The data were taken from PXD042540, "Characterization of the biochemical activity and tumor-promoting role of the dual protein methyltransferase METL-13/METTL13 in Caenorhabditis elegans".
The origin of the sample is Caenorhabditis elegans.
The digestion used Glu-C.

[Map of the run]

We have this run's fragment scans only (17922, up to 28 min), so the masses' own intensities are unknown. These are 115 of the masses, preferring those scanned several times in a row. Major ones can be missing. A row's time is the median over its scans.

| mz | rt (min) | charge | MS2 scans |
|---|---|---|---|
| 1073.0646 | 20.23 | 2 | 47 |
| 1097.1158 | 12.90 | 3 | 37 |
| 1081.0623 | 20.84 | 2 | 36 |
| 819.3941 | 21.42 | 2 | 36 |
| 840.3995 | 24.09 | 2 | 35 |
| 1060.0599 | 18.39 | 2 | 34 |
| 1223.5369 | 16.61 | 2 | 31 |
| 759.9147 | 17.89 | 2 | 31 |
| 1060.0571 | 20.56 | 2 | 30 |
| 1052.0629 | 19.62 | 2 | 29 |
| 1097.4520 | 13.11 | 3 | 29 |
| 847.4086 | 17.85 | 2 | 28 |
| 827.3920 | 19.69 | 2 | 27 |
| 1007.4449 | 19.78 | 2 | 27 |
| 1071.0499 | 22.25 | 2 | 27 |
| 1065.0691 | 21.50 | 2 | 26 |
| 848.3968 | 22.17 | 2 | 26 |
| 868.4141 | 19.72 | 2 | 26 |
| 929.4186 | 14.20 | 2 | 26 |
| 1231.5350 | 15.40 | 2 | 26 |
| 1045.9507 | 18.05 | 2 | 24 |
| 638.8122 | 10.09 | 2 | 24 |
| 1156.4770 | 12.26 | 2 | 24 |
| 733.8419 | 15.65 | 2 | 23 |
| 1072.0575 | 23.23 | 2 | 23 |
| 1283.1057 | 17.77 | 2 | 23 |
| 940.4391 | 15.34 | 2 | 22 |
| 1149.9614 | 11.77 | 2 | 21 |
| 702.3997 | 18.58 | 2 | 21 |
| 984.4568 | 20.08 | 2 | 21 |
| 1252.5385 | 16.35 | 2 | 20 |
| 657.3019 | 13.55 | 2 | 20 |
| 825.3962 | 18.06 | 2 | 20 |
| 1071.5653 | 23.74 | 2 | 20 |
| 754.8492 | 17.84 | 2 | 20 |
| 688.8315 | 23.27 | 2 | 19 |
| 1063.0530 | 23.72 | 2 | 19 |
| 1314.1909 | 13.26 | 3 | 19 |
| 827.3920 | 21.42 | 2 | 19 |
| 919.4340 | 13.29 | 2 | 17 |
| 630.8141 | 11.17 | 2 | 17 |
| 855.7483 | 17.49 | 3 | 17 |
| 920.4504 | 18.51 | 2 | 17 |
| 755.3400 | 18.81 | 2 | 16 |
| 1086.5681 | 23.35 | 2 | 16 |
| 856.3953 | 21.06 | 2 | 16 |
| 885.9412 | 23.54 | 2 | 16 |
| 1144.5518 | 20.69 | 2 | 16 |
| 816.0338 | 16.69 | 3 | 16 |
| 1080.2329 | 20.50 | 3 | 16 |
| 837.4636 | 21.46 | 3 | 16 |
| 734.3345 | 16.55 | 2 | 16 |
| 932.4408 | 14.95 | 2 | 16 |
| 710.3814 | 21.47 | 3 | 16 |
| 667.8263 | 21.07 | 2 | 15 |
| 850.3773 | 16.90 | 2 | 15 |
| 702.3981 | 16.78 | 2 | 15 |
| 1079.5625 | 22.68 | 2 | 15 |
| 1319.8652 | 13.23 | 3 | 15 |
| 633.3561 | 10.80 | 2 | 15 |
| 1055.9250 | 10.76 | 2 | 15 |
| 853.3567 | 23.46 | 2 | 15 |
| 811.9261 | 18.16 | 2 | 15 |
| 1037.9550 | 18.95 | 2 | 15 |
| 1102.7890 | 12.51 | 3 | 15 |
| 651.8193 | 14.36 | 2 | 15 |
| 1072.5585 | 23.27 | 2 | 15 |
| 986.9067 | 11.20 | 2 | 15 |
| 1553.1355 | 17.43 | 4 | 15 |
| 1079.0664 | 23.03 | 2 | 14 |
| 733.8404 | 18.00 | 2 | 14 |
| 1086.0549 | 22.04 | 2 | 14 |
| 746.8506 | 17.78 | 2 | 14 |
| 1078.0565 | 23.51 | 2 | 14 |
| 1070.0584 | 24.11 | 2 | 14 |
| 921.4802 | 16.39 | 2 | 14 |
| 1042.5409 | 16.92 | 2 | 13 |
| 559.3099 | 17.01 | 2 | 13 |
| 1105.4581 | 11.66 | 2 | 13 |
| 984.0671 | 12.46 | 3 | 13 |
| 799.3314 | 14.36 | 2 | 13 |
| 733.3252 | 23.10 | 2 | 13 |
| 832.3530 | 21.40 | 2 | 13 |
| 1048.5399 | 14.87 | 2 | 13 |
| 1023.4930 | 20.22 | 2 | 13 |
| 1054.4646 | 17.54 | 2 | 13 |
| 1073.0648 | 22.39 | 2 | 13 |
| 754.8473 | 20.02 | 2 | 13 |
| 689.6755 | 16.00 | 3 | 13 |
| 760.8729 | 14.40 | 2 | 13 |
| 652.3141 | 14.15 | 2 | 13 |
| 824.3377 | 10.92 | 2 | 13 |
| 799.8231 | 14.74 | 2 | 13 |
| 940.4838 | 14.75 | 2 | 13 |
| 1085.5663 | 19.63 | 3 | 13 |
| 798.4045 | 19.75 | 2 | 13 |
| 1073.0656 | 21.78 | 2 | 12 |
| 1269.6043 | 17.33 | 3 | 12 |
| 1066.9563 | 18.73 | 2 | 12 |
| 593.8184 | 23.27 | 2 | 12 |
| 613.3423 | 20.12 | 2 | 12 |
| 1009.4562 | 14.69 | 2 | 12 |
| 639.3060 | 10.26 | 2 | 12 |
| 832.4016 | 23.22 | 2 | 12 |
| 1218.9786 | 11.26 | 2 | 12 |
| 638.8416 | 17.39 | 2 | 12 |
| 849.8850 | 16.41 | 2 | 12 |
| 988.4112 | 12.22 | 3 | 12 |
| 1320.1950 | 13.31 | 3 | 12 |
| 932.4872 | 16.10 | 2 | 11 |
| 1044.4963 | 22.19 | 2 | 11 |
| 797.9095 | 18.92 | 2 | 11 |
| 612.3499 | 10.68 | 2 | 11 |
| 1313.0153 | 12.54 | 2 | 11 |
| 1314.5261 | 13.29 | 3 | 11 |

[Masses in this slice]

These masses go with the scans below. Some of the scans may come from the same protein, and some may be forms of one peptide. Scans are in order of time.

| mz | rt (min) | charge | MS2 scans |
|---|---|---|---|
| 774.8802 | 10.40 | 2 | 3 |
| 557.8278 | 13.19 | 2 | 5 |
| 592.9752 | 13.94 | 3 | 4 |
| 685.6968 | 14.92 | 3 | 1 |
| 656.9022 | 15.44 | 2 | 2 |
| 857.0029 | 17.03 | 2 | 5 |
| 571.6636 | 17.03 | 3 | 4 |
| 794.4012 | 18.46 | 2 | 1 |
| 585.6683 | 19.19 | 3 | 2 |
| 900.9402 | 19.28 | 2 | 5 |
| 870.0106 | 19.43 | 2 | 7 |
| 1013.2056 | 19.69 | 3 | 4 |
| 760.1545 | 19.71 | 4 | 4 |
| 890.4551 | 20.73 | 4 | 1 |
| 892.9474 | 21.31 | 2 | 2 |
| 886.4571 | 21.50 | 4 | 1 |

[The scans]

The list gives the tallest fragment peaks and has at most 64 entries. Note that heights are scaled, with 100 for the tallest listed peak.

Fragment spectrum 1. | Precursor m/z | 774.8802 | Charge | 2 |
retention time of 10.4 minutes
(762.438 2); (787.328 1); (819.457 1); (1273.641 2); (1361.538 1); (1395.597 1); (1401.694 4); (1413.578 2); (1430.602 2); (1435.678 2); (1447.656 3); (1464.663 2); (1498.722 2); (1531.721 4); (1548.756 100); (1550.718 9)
Peaks accounted for:
- y7, 787.328
- y12, 1435.678
- b6, 762.438
- b7 +G, 819.457
- b11, 1273.641
- b12 +Q, 1401.694
- precursor, 1548.756
Interpretation: LHQRNIGPQNDQE - 0.90
Source protein: Acetyl-CoA hydrolase (acer-1, Q18599)

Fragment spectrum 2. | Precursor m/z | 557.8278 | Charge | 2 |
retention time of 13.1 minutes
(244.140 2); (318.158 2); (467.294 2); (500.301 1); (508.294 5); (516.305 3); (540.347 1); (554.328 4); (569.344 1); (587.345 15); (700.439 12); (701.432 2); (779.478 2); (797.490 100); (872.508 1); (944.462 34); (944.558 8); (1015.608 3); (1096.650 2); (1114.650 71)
Peaks accounted for:
- y5, 516.305
- y6 +A, 587.345
- y7 +I, 700.439
- y8 +P, 797.490
- y9 +F, 944.558
- y10 +A, 1015.608
- y10++, 508.294
- y6-H2O, 569.344
- y8-H2O, 779.478
- int PIAGKS, 554.328
Interpretation: VAFPIAGKSPK - 0.90
Source protein: Acetyl-CoA hydrolase (acer-1, Q18599)

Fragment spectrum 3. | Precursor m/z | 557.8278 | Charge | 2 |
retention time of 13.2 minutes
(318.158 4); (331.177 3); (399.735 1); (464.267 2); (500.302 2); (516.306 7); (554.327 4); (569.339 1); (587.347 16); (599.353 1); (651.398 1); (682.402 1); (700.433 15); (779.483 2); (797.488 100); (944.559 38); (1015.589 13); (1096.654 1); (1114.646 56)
The same precursor as scan 2 and at about the same time. The peaks in common include that scan's y5, y6, y7, y8, y9 and y10.
Peaks accounted for:
- y5, 516.306
- y6 +A, 587.347
- y7 +I, 700.433
- y8 +P, 797.488
- y9 +F, 944.559
- y10 +A, 1015.589
- b6, 599.353
- y6-H2O, 569.339
- y8-H2O, 779.483
- y9-NH3++, 464.267
- int PIAGKS, 554.327
Interpretation: VAFPIAGKSPK - 0.90
Source protein: Acetyl-CoA hydrolase (acer-1, Q18599)

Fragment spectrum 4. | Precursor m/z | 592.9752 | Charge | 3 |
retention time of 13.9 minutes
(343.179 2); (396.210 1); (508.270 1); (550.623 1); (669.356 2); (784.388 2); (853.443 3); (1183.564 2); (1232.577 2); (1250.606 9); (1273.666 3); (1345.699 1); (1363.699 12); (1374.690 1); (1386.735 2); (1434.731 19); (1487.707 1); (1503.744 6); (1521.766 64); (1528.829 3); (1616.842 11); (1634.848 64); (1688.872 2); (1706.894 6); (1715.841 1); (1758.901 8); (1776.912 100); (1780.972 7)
Peaks accounted for:
- y6, 669.356
- y7 +D, 784.388
- y11, 1250.606
- y12 +L, 1363.699
- y13 +A, 1434.731
- y14 +S, 1521.766
- y15 +L, 1634.848
- y16++ +A, 853.443
- b15, 1528.829
- y12-H2O, 1345.699
- y14-H2O, 1503.744
- y15-H2O, 1616.842
- y16-NH3, 1688.872
- precursor, 1776.912
Interpretation: AALSALSNHKDLGIHTE - 0.99
Source protein: Acetyl-CoA hydrolase (acer-1, Q18599)

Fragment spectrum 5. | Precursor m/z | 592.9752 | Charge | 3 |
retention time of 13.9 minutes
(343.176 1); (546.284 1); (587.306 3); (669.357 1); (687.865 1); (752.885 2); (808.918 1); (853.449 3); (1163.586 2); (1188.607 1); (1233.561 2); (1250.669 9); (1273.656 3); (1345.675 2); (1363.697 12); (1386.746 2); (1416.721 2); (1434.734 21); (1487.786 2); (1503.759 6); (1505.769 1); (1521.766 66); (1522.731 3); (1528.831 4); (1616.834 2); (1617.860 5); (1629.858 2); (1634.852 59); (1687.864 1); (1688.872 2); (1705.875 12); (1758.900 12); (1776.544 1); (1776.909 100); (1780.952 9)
Same precursor as scan 4 and at about the same time. The peaks in common include that scan's b15, y6, y12, y13, y14, y15 and y16++.
Peaks accounted for:
- y6, 669.357
- y10, 1163.586
- y12 +LS, 1363.697
- y13 +A, 1434.734
- y14 +S, 1521.766
- y15 +L, 1634.852
- y16 +A, 1705.875
- y16++, 853.449
- b15, 1528.831
- b16 +T, 1629.858
- y12-H2O, 1345.675
- y13-H2O, 1416.721
- y14-H2O, 1503.759
- y15-H2O, 1616.834
- y15-H2O++, 808.918
- y16-H2O, 1687.864
- y16-NH3, 1688.872
- precursor-NH3+++, 587.306
Interpretation: AALSALSNHKDLGIHTE - 0.99
Source protein: Acetyl-CoA hydrolase (acer-1, Q18599)

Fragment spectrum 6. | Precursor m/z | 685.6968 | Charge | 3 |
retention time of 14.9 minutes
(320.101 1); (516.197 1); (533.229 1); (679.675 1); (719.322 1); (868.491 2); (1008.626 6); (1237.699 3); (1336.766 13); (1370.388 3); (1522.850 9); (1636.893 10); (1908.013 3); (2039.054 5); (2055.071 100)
Peaks accounted for:
- y9, 1008.626
- y11 +ND, 1237.699
- y12 +V, 1336.766
- y13 +W, 1522.850
- y14 +N, 1636.893
- y15++ +V, 868.491
- y17 +GD, 1908.013
- b5, 533.229
- b6 +W, 719.322
- precursor, 2055.071
Interpretation: FGDVNWVNDPAVVRKNPK - 0.90
Source protein: Acetyl-CoA hydrolase (acer-1, Q18599)

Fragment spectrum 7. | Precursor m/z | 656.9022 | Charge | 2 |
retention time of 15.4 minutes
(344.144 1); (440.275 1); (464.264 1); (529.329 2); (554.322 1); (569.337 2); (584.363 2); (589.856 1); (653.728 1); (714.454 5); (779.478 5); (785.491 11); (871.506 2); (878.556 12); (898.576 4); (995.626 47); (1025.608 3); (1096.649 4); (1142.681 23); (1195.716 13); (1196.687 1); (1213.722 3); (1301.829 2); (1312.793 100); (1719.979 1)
Against scan 2, this peptide measures about 198.15 Da heavier. Moved by the same mass: scan 2's y5 to 714.454 (y7 here), y6 to 785.491 (y8 here), y7 to 898.576 (y9 here), y8 to 995.626 (y10 here), y9 to 1142.681 (y11 here).
Peaks accounted for:
- y5, 529.329
- y7 +GK, 714.454
- y8 +A, 785.491
- y9 +I, 898.576
- y10 +P, 995.626
- y11 +F, 1142.681
- y12 +A, 1213.722
- b9, 871.506
- b11 +PK, 1096.649
- b12 +V, 1195.716
- y12-NH3, 1196.687
- b12-NH3++, 589.856
- precursor, 1312.793
Interpretation: VAFPIAGKSPKVV - 0.99
Source protein: Acetyl-CoA hydrolase (acer-1, Q18599)

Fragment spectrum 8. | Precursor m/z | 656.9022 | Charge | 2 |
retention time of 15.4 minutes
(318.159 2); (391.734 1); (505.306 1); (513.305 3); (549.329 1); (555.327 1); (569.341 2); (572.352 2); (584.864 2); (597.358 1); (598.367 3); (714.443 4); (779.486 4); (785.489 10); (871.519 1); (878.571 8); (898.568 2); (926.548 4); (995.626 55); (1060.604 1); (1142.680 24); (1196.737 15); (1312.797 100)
Same precursor as scan 7 and at about the same time. Recurring here: that scan's b9, y7, y8, y9, y10 and y11.
Peaks accounted for:
- y7, 714.443
- y8 +A, 785.489
- y9 +I, 898.568
- y10 +P, 995.626
- y11 +F, 1142.680
- b9, 871.519
- b12++ +PKV, 598.367
- precursor, 1312.797
Interpretation: VAFPIAGKSPKVV - 0.99
Source protein: Acetyl-CoA hydrolase (acer-1, Q18599)

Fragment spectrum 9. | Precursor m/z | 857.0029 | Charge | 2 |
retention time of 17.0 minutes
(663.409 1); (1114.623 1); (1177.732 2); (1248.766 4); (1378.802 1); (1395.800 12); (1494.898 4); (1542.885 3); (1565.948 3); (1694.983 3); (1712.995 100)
Peaks accounted for:
- y14, 1395.800
- y15 +F, 1542.885
- b15, 1494.898
- b16 +A, 1565.948
- y14-NH3, 1378.802
- b12-H2O, 1177.732
- precursor, 1712.995
Interpretation: VAFPIAGKSPKVVSLAE - 0.90
Source protein: Acetyl-CoA hydrolase (acer-1, Q18599)

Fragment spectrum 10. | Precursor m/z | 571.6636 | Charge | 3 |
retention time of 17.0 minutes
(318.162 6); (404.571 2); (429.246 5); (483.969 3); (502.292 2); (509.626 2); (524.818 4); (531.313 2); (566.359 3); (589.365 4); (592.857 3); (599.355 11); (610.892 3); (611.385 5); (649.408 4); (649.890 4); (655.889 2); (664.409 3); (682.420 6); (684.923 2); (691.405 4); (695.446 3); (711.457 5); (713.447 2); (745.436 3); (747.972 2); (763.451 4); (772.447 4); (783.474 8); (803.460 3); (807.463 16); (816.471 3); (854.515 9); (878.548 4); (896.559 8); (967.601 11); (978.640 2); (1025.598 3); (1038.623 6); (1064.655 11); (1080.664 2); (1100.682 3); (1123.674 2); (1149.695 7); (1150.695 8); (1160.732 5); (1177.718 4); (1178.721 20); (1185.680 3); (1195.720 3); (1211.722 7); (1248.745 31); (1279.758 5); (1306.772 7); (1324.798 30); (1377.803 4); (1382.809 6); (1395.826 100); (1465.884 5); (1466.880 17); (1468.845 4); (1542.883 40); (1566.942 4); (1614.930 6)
Compared with scan 7, this peptide measures about 400.18 Da heavier. Shared peaks include that scan's b12. Moved by the same mass: scan 7's y8 to 1185.680 (y12 here), y10 to 1395.826 (y14 here), y11 to 1542.883 (y15 here).
Peaks accounted for:
- y7, 745.436
- y12, 1185.680
- y13++ +I, 649.890
- y14 +P, 1395.826
- y15 +F, 1542.883
- y16++ +A, 807.463
- b6, 599.355
- b12, 1195.720
- b14++ +VS, 691.405
- b16++ +LA, 783.474
- y14-H2O, 1377.803
- b12-H2O, 1177.718
- b12-H2O++, 589.365
- int AFPI, 429.246
Interpretation: VAFPIAGKSPKVVSLAE - 0.99
Source protein: Acetyl-CoA hydrolase (acer-1, Q18599)

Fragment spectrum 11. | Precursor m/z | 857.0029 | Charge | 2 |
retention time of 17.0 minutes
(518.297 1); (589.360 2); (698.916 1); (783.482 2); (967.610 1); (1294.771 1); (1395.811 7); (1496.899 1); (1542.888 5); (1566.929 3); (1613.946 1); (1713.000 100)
The same neutral mass as scan 10, in a different charge state and at about the same time. Recurring here: scan 10's b16++, y14 and y15.
Peaks accounted for:
- y14, 1395.811
- y15 +F, 1542.888
- y16 +A, 1613.946
- b13, 1294.771
- b16++ +SLA, 783.482
- b12-H2O++, 589.360
- precursor, 1713.000
Interpretation: VAFPIAGKSPKVVSLAE - 0.90
Source protein: Acetyl-CoA hydrolase (acer-1, Q18599)

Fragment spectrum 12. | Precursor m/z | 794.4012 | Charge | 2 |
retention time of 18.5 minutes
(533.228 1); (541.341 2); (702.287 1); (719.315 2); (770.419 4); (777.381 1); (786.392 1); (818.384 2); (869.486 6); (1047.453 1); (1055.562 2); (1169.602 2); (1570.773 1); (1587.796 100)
Relative to scan 6, the neutral mass is about 467.28 Da lighter. Recurring here: scan 6's b5 and b6. Shifted by that mass: that scan's y9 to 541.341 (y5 here), y11 to 770.419 (y7 here), y12 to 869.486 (y8 here), y13 to 1055.562 (y9 here), y14 to 1169.602 (y10 here).
Peaks accounted for:
- y5, 541.341
- y7 +ND, 770.419
- y8 +V, 869.486
- y9 +W, 1055.562
- y10 +N, 1169.602
- b5, 533.228
- b6 +W, 719.315
- b7 +V, 818.384
- b9 +ND, 1047.453
- b6-NH3, 702.287
- precursor, 1587.796
Interpretation: FGDVNWVNDPAVVR - 0.90
Source protein: Acetyl-CoA hydrolase (acer-1, Q18599)

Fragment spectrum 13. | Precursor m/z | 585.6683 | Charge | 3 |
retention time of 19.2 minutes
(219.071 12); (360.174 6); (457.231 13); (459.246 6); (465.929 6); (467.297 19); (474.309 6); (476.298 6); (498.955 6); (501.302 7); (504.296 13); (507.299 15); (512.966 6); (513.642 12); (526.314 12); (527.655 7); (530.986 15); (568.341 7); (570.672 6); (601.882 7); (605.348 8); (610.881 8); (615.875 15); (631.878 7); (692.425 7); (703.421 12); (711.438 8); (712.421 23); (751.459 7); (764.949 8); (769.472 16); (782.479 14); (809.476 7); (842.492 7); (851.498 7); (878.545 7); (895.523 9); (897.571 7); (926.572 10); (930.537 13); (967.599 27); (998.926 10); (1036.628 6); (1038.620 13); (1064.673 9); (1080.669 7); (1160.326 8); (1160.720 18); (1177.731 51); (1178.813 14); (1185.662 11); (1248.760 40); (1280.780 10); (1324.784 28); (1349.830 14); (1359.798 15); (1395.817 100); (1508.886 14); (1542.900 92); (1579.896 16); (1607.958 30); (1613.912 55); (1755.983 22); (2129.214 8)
Peaks accounted for:
- y8, 842.492
- y12, 1185.662
- y14 +PI, 1395.817
- y15 +F, 1542.900
- y16 +A, 1613.912
- b14++, 712.421
- b16 +LA, 1607.958
- y13-H2O, 1280.780
- b14-H2O++, 703.421
- int PIAGK, 467.297
Interpretation: [Acetyl]-VAFPIAGKSPKVVSLAE - 0.35; or another sequence or form - 0.65
Source protein: Acetyl-CoA hydrolase (acer-1, Q18599), if the peptide is right

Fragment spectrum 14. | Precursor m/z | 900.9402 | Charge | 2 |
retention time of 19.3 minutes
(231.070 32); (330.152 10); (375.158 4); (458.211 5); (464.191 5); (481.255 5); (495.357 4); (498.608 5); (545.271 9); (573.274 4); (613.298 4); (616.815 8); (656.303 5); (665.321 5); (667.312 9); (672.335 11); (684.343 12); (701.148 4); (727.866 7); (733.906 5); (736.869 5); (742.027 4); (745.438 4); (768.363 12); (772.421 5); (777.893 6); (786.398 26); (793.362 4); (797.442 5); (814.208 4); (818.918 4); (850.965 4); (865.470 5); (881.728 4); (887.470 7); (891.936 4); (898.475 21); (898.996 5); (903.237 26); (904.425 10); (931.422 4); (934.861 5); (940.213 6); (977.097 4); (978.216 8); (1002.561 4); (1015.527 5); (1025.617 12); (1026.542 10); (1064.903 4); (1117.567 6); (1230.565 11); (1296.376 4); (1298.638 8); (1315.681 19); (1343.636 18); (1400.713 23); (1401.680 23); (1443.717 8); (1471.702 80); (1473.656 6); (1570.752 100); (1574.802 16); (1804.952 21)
Peaks accounted for:
- y11, 1117.567
- b6, 613.298
- b7 +A, 684.343
- b9 +TL, 898.475
- b10 +Q, 1026.542
- b12 +M[Oxidation]G, 1230.565
- b13 +I, 1343.636
- b14 +G, 1400.713
- b15 +A, 1471.702
- b7-NH3, 667.312
- b8-NH3, 768.363
- a13, 1315.681
- precursor-H2O++, 891.936
Interpretation: NLVDNGATLQM[Oxidation]GIGAVPD - 0.25; or another sequence or form - 0.75
Source protein: Acetyl-CoA hydrolase (acer-1, Q18599), if the peptide is right

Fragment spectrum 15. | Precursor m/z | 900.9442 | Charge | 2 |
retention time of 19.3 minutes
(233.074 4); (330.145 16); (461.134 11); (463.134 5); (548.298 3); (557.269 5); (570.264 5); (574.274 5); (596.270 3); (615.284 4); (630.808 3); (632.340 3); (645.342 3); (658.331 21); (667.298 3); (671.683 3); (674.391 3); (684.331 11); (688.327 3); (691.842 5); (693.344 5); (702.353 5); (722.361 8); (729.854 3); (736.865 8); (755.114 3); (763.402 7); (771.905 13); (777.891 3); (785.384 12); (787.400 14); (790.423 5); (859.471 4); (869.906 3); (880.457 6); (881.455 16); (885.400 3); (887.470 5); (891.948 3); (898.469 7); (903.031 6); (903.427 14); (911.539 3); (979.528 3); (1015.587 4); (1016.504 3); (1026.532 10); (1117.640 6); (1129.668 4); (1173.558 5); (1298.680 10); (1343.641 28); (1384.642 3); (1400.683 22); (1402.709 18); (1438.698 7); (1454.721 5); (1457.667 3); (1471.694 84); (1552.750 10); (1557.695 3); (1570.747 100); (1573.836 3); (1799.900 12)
Peaks accounted for:
- y9, 903.427
- y10 +L, 1016.504
- b7, 684.331
- b8 +T, 785.384
- b9 +L, 898.469
- b10 +Q, 1026.532
- b11 +M[Oxidation], 1173.558
- b13 +GI, 1343.641
- b14 +G, 1400.683
- b15 +A, 1471.694
- y9-H2O, 885.400
- y15-NH3, 1457.667
- b6-NH3, 596.270
- b7-NH3, 667.298
- b9-H2O, 880.457
- b15-NH3, 1454.721
- b16-H2O, 1552.750
- precursor-H2O++, 891.948
Interpretation: NLVDNGATLQM[Oxidation]GIGAVPD - 0.90
Source protein: Acetyl-CoA hydrolase (acer-1, Q18599)

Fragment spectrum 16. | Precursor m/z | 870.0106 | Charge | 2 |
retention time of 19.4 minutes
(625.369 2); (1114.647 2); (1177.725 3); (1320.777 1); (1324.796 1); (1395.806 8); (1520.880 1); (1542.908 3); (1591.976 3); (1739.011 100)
Peaks accounted for:
- y11, 1114.647
- y14 +PIA, 1395.806
- y15 +F, 1542.908
- b6, 625.369
- b16, 1591.976
- precursor, 1739.011
Interpretation: [Delta:H(2)C(2)]-VAFPIAGKSPKVVSLAE - 0.35; or another sequence or form - 0.65
Source protein: Acetyl-CoA hydrolase (acer-1, Q18599), if the peptide is right

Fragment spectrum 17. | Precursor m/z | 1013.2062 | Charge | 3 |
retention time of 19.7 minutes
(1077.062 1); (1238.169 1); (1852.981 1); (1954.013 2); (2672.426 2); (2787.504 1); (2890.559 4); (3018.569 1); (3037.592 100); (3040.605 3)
Peaks accounted for:
- b18, 1852.981
- b19 +T, 1954.013
- b24++, 1238.169
- b28, 2890.559
- b26-H2O, 2672.426
- precursor, 3037.592
Interpretation: ATRDIKSGDNVFVHGIAATPTPLLQSLSE - 0.60; or another sequence or form - 0.40
Source protein: Acetyl-CoA hydrolase (acer-1, Q18599), if the peptide is right

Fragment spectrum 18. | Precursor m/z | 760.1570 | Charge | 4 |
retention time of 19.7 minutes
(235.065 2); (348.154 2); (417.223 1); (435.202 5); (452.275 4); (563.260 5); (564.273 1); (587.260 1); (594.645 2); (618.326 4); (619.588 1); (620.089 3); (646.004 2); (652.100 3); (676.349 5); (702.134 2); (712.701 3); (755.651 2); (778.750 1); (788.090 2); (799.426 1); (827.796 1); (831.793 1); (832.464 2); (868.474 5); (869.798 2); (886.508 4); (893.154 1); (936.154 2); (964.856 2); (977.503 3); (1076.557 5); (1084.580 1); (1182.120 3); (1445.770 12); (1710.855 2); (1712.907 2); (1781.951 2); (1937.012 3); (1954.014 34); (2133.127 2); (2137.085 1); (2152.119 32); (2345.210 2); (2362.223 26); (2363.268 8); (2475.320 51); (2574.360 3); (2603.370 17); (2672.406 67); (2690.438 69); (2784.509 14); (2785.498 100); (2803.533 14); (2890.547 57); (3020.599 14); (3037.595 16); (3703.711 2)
Peaks accounted for:
- y4, 435.202
- y5 +Q, 563.260
- y6 +L, 676.349
- y10, 1084.580
- b17, 1781.951
- b17+++, 594.645
- b18+++ +A, 618.326
- b19 +T, 1954.014
- b19++, 977.503
- b21 +PT, 2152.119
- b21++, 1076.557
- b23 +PL, 2362.223
- b23+++, 788.090
- b24 +L, 2475.320
- b25 +Q, 2603.370
- b25+++, 868.474
- b26 +S, 2690.438
- b27 +L, 2803.533
- b28 +S, 2890.547
- b28++, 1445.770
- b19-NH3, 1937.012
- b23-NH3, 2345.210
- b26-H2O, 2672.406
- b27-H2O, 2785.498
- precursor-H2O++++, 755.651
- precursor, 3037.595
Interpretation: ATRDIKSGDNVFVHGIAATPTPLLQSLSE - 0.90
Source protein: Acetyl-CoA hydrolase (acer-1, Q18599)

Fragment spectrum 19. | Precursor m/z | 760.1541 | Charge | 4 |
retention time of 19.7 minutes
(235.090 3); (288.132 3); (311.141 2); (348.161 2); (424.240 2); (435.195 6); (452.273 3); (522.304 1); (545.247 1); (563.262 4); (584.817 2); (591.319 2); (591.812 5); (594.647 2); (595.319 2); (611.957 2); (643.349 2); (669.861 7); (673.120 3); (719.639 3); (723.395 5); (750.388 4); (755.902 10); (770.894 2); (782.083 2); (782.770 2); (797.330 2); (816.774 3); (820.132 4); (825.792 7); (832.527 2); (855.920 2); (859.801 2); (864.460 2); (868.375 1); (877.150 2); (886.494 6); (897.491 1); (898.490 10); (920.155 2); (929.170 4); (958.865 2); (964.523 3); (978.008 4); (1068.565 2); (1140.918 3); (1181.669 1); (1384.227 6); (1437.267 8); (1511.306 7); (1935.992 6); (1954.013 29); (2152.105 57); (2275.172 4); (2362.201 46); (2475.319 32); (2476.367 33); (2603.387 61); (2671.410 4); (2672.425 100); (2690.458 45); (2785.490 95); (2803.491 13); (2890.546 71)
The same precursor as scan 18 and at about the same time. Shared peaks include scan 18's b19, b21, b24, b25, b26, b27, b28 and y5.
Peaks accounted for:
- y2 +SE, 235.090
- y5 +QSL, 563.262
- y8 +PLL, 886.494
- b14++, 770.894
- b17+++ +GIA, 594.647
- b19 +AT, 1954.013
- b21 +PT, 2152.105
- b22+++ +P, 750.388
- b24 +LL, 2475.319
- b24+++, 825.792
- b25 +Q, 2603.387
- b26 +S, 2690.458
- b26+++, 897.491
- b27 +L, 2803.491
- b28 +S, 2890.546
- y5-H2O, 545.247
- b19-H2O, 1935.992
- b26-H2O, 2672.425
- b27-H2O, 2785.490
- b28-NH3++, 1437.267
- precursor-NH3++++, 755.902
Interpretation: ATRDIKSGDNVFVHGIAATPTPLLQSLSE - 0.90
Source protein: Acetyl-CoA hydrolase (acer-1, Q18599)

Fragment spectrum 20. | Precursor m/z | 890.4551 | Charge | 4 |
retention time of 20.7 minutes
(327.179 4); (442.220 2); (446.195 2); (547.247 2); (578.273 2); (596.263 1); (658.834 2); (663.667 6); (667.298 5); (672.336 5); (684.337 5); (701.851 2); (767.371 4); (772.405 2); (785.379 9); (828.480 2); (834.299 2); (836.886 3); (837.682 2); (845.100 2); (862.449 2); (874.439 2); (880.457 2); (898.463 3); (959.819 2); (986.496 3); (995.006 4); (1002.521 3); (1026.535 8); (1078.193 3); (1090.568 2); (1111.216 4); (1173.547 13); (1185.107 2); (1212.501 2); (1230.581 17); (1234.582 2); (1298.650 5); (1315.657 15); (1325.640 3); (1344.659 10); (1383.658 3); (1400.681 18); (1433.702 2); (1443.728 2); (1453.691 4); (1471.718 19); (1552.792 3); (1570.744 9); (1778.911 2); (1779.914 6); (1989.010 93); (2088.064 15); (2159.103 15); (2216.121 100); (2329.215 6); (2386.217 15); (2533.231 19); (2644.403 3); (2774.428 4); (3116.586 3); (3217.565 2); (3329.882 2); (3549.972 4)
Relative to scan 15, this peptide measures about 1757.92 Da heavier. Shared peaks include scan 15's b7, b8, b9, b10, b11, b14 and b15. Moved by the same mass: that scan's y10 to 2774.428 (y27 here).
Peaks accounted for:
- y19, 1989.010
- y19++, 995.006
- y19+++, 663.667
- y20 +V, 2088.064
- y21 +A, 2159.103
- y22 +G, 2216.121
- y23 +I, 2329.215
- y24 +G, 2386.217
- y25 +M[Oxidation], 2533.231
- y25+++, 845.100
- y27 +LQ, 2774.428
- y32+++, 1078.193
- y33+++ +V, 1111.216
- b7, 684.337
- b8 +T, 785.379
- b9 +L, 898.463
- b10 +Q, 1026.535
- b11 +M[Oxidation], 1173.547
- b12 +G, 1230.581
- b14 +IG, 1400.681
- b15 +A, 1471.718
- y19-NH3++, 986.496
- y24-NH3++, 1185.107
- b6-NH3, 596.263
- b7-NH3, 667.298
- b8-H2O, 767.371
- b9-H2O, 880.457
- b13-H2O, 1325.640
- b14-NH3, 1383.658
- b15-H2O, 1453.691
- b16-H2O, 1552.792
- b27-NH3++, 1315.657
- a15, 1443.728
Interpretation: NLVDNGATLQM[Oxidation]GIGAVPDAALSALSNHKDLGIHTE - 0.90
Source protein: Acetyl-CoA hydrolase (acer-1, Q18599)

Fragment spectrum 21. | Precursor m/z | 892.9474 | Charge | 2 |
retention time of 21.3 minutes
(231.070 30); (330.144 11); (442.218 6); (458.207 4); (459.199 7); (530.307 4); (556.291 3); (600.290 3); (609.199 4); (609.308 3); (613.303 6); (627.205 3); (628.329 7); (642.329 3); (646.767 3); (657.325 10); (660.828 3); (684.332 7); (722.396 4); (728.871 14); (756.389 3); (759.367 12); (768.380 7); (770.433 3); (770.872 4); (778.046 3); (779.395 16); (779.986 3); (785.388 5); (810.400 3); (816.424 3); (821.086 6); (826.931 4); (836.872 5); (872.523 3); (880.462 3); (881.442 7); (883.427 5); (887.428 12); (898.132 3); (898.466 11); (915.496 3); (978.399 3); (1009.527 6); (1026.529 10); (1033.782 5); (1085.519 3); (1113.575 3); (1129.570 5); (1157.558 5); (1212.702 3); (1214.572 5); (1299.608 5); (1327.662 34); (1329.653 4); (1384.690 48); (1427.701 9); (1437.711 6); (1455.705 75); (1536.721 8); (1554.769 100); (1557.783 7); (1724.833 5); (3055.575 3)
Compared with scan 15, the neutral mass is about 15.99 Da lighter. The peaks in common include that scan's b7, b8, b9 and b10. Moved by the same mass: that scan's b11 to 1157.558, b13 to 1327.662, b14 to 1384.690, b15 to 1455.705, y9 to 887.428.
Peaks accounted for:
- y7, 628.329
- y8 +M, 759.367
- y9 +Q, 887.428
- y16, 1557.783
- b6, 613.303
- b7 +A, 684.332
- b8 +T, 785.388
- b9 +L, 898.466
- b10 +Q, 1026.529
- b11 +M, 1157.558
- b12 +G, 1214.572
- b13 +I, 1327.662
- b14 +G, 1384.690
- b15 +A, 1455.705
- b16 +V, 1554.769
- b9-H2O, 880.462
- b9-NH3, 881.442
- b15-H2O, 1437.711
- a11, 1129.570
Interpretation: NLVDNGATLQMGIGAVPD - 0.99
Source protein: Acetyl-CoA hydrolase (acer-1, Q18599)

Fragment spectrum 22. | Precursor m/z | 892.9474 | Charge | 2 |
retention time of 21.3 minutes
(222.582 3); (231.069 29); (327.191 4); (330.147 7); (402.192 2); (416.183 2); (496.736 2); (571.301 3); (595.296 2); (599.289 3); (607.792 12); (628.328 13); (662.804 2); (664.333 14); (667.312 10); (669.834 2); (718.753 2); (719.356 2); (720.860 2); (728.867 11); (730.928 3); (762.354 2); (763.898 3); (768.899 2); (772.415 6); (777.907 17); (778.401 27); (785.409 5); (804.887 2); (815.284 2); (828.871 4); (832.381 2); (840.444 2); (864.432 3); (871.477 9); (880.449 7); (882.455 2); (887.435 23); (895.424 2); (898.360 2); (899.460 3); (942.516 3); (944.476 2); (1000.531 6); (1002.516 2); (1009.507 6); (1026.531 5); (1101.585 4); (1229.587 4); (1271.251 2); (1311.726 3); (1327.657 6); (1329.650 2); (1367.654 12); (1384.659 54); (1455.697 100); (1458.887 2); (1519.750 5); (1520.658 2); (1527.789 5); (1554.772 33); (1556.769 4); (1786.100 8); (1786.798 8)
Same precursor as scan 21 and at about the same time. The peaks in common include that scan's b10, b13, b15, b16, y7 and y9.
Peaks accounted for:
- y6, 571.301
- y7 +G, 628.328
- y9 +QM, 887.435
- y10 +L, 1000.531
- b10, 1026.531
- b13 +MGI, 1327.657
- b14 +G, 1384.659
- b15 +A, 1455.697
- b16 +V, 1554.772
- b7-NH3, 667.312
- b9-H2O, 880.449
- b10-NH3, 1009.507
- b14-NH3, 1367.654
Interpretation: NLVDNGATLQMGIGAVPD - 0.90
Source protein: Acetyl-CoA hydrolase (acer-1, Q18599)

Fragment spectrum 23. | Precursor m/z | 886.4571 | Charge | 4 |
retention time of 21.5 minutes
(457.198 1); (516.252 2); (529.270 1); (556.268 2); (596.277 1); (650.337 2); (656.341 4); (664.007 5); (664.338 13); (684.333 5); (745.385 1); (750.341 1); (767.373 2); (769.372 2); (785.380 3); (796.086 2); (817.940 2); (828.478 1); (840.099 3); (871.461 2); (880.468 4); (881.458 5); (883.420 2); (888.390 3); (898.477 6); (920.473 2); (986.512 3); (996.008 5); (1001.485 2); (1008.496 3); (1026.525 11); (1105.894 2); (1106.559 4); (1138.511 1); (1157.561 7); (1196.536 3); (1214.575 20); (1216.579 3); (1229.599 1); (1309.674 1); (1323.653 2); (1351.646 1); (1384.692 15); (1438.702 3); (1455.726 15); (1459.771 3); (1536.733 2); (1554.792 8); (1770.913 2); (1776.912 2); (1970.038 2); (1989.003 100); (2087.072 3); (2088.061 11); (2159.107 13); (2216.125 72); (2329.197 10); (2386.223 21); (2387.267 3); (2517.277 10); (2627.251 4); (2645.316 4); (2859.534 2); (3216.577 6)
Against scan 20, this peptide measures about 15.99 Da lighter. Recurring here: that scan's b9, b10, y19, y20, y21, y22, y23 and y24. Moved by the same mass: scan 20's b11 to 1157.561, b12 to 1214.575, b14 to 1384.692, b15 to 1455.726, y25 to 2517.277.
Peaks accounted for:
- y15++, 817.940
- y17 +AA, 1776.912
- y19 +PD, 1989.003
- y20 +V, 2088.061
- y21 +A, 2159.107
- y22 +G, 2216.125
- y23 +I, 2329.197
- y24 +G, 2386.223
- y24+++, 796.086
- y25 +M, 2517.277
- y26 +Q, 2645.316
- y32, 3216.577
- y33+++ +V, 1105.894
- b5, 556.268
- b7 +GA, 684.333
- b8 +T, 785.380
- b9 +L, 898.477
- b10 +Q, 1026.525
- b11 +M, 1157.561
- b12 +G, 1214.575
- b14 +IG, 1384.692
- b15 +A, 1455.726
- b16 +V, 1554.792
- b28+++, 920.473
- b6-NH3, 596.277
- b8-H2O, 767.373
- b9-H2O, 880.468
- b10-H2O, 1008.496
- b13-H2O, 1309.674
- b15-NH3, 1438.702
Interpretation: NLVDNGATLQMGIGAVPDAALSALSNHKDLGIHTE - 0.90
Source protein: Acetyl-CoA hydrolase (acer-1, Q18599)

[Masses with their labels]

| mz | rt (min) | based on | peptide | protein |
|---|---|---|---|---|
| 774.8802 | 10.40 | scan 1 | LHQRNIGPQNDQE | acer-1 |
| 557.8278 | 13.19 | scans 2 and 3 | VAFPIAGKSPK | acer-1 |
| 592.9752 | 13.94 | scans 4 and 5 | AALSALSNHKDLGIHTE | acer-1 |
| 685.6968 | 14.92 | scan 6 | FGDVNWVNDPAVVRKNPK | acer-1 |
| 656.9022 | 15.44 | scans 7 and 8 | VAFPIAGKSPKVV | acer-1 |
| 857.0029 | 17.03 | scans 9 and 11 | VAFPIAGKSPKVVSLAE | acer-1 |
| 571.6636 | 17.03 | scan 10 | VAFPIAGKSPKVVSLAE | acer-1 |
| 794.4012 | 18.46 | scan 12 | FGDVNWVNDPAVVR | acer-1 |
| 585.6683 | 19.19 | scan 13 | [Acetyl]-VAFPIAGKSPKVVSLAE (only a guess) | acer-1, if the peptide is right |
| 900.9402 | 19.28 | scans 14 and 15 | NLVDNGATLQM[Oxidation]GIGAVPD | acer-1 |
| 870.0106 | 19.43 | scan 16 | [Delta:H(2)C(2)]-VAFPIAGKSPKVVSLAE (only a guess) | acer-1, if the peptide is right |
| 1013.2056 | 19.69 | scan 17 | ATRDIKSGDNVFVHGIAATPTPLLQSLSE (uncertain) | acer-1, if the peptide is right |
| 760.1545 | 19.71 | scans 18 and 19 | ATRDIKSGDNVFVHGIAATPTPLLQSLSE | acer-1 |
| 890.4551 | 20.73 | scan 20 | NLVDNGATLQM[Oxidation]GIGAVPDAALSALSNHKDLGIHTE | acer-1 |
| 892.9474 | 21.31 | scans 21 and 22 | NLVDNGATLQMGIGAVPD | acer-1 |
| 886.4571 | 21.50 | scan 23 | NLVDNGATLQMGIGAVPDAALSALSNHKDLGIHTE | acer-1 |

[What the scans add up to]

- Scans 1, 2, 3, 4, 5, 6, 7, 8, 9, 10, 11, 12, 15, 18, 19, 20, 21, 22 and 23: 10 peptides of Acetyl-CoA hydrolase (acer-1, Q18599). These scans cover residues 29-74, 216-228, 238-272 and 322-339 of its 471 residues. Scans 13, 14, 16 and 17 may belong here too.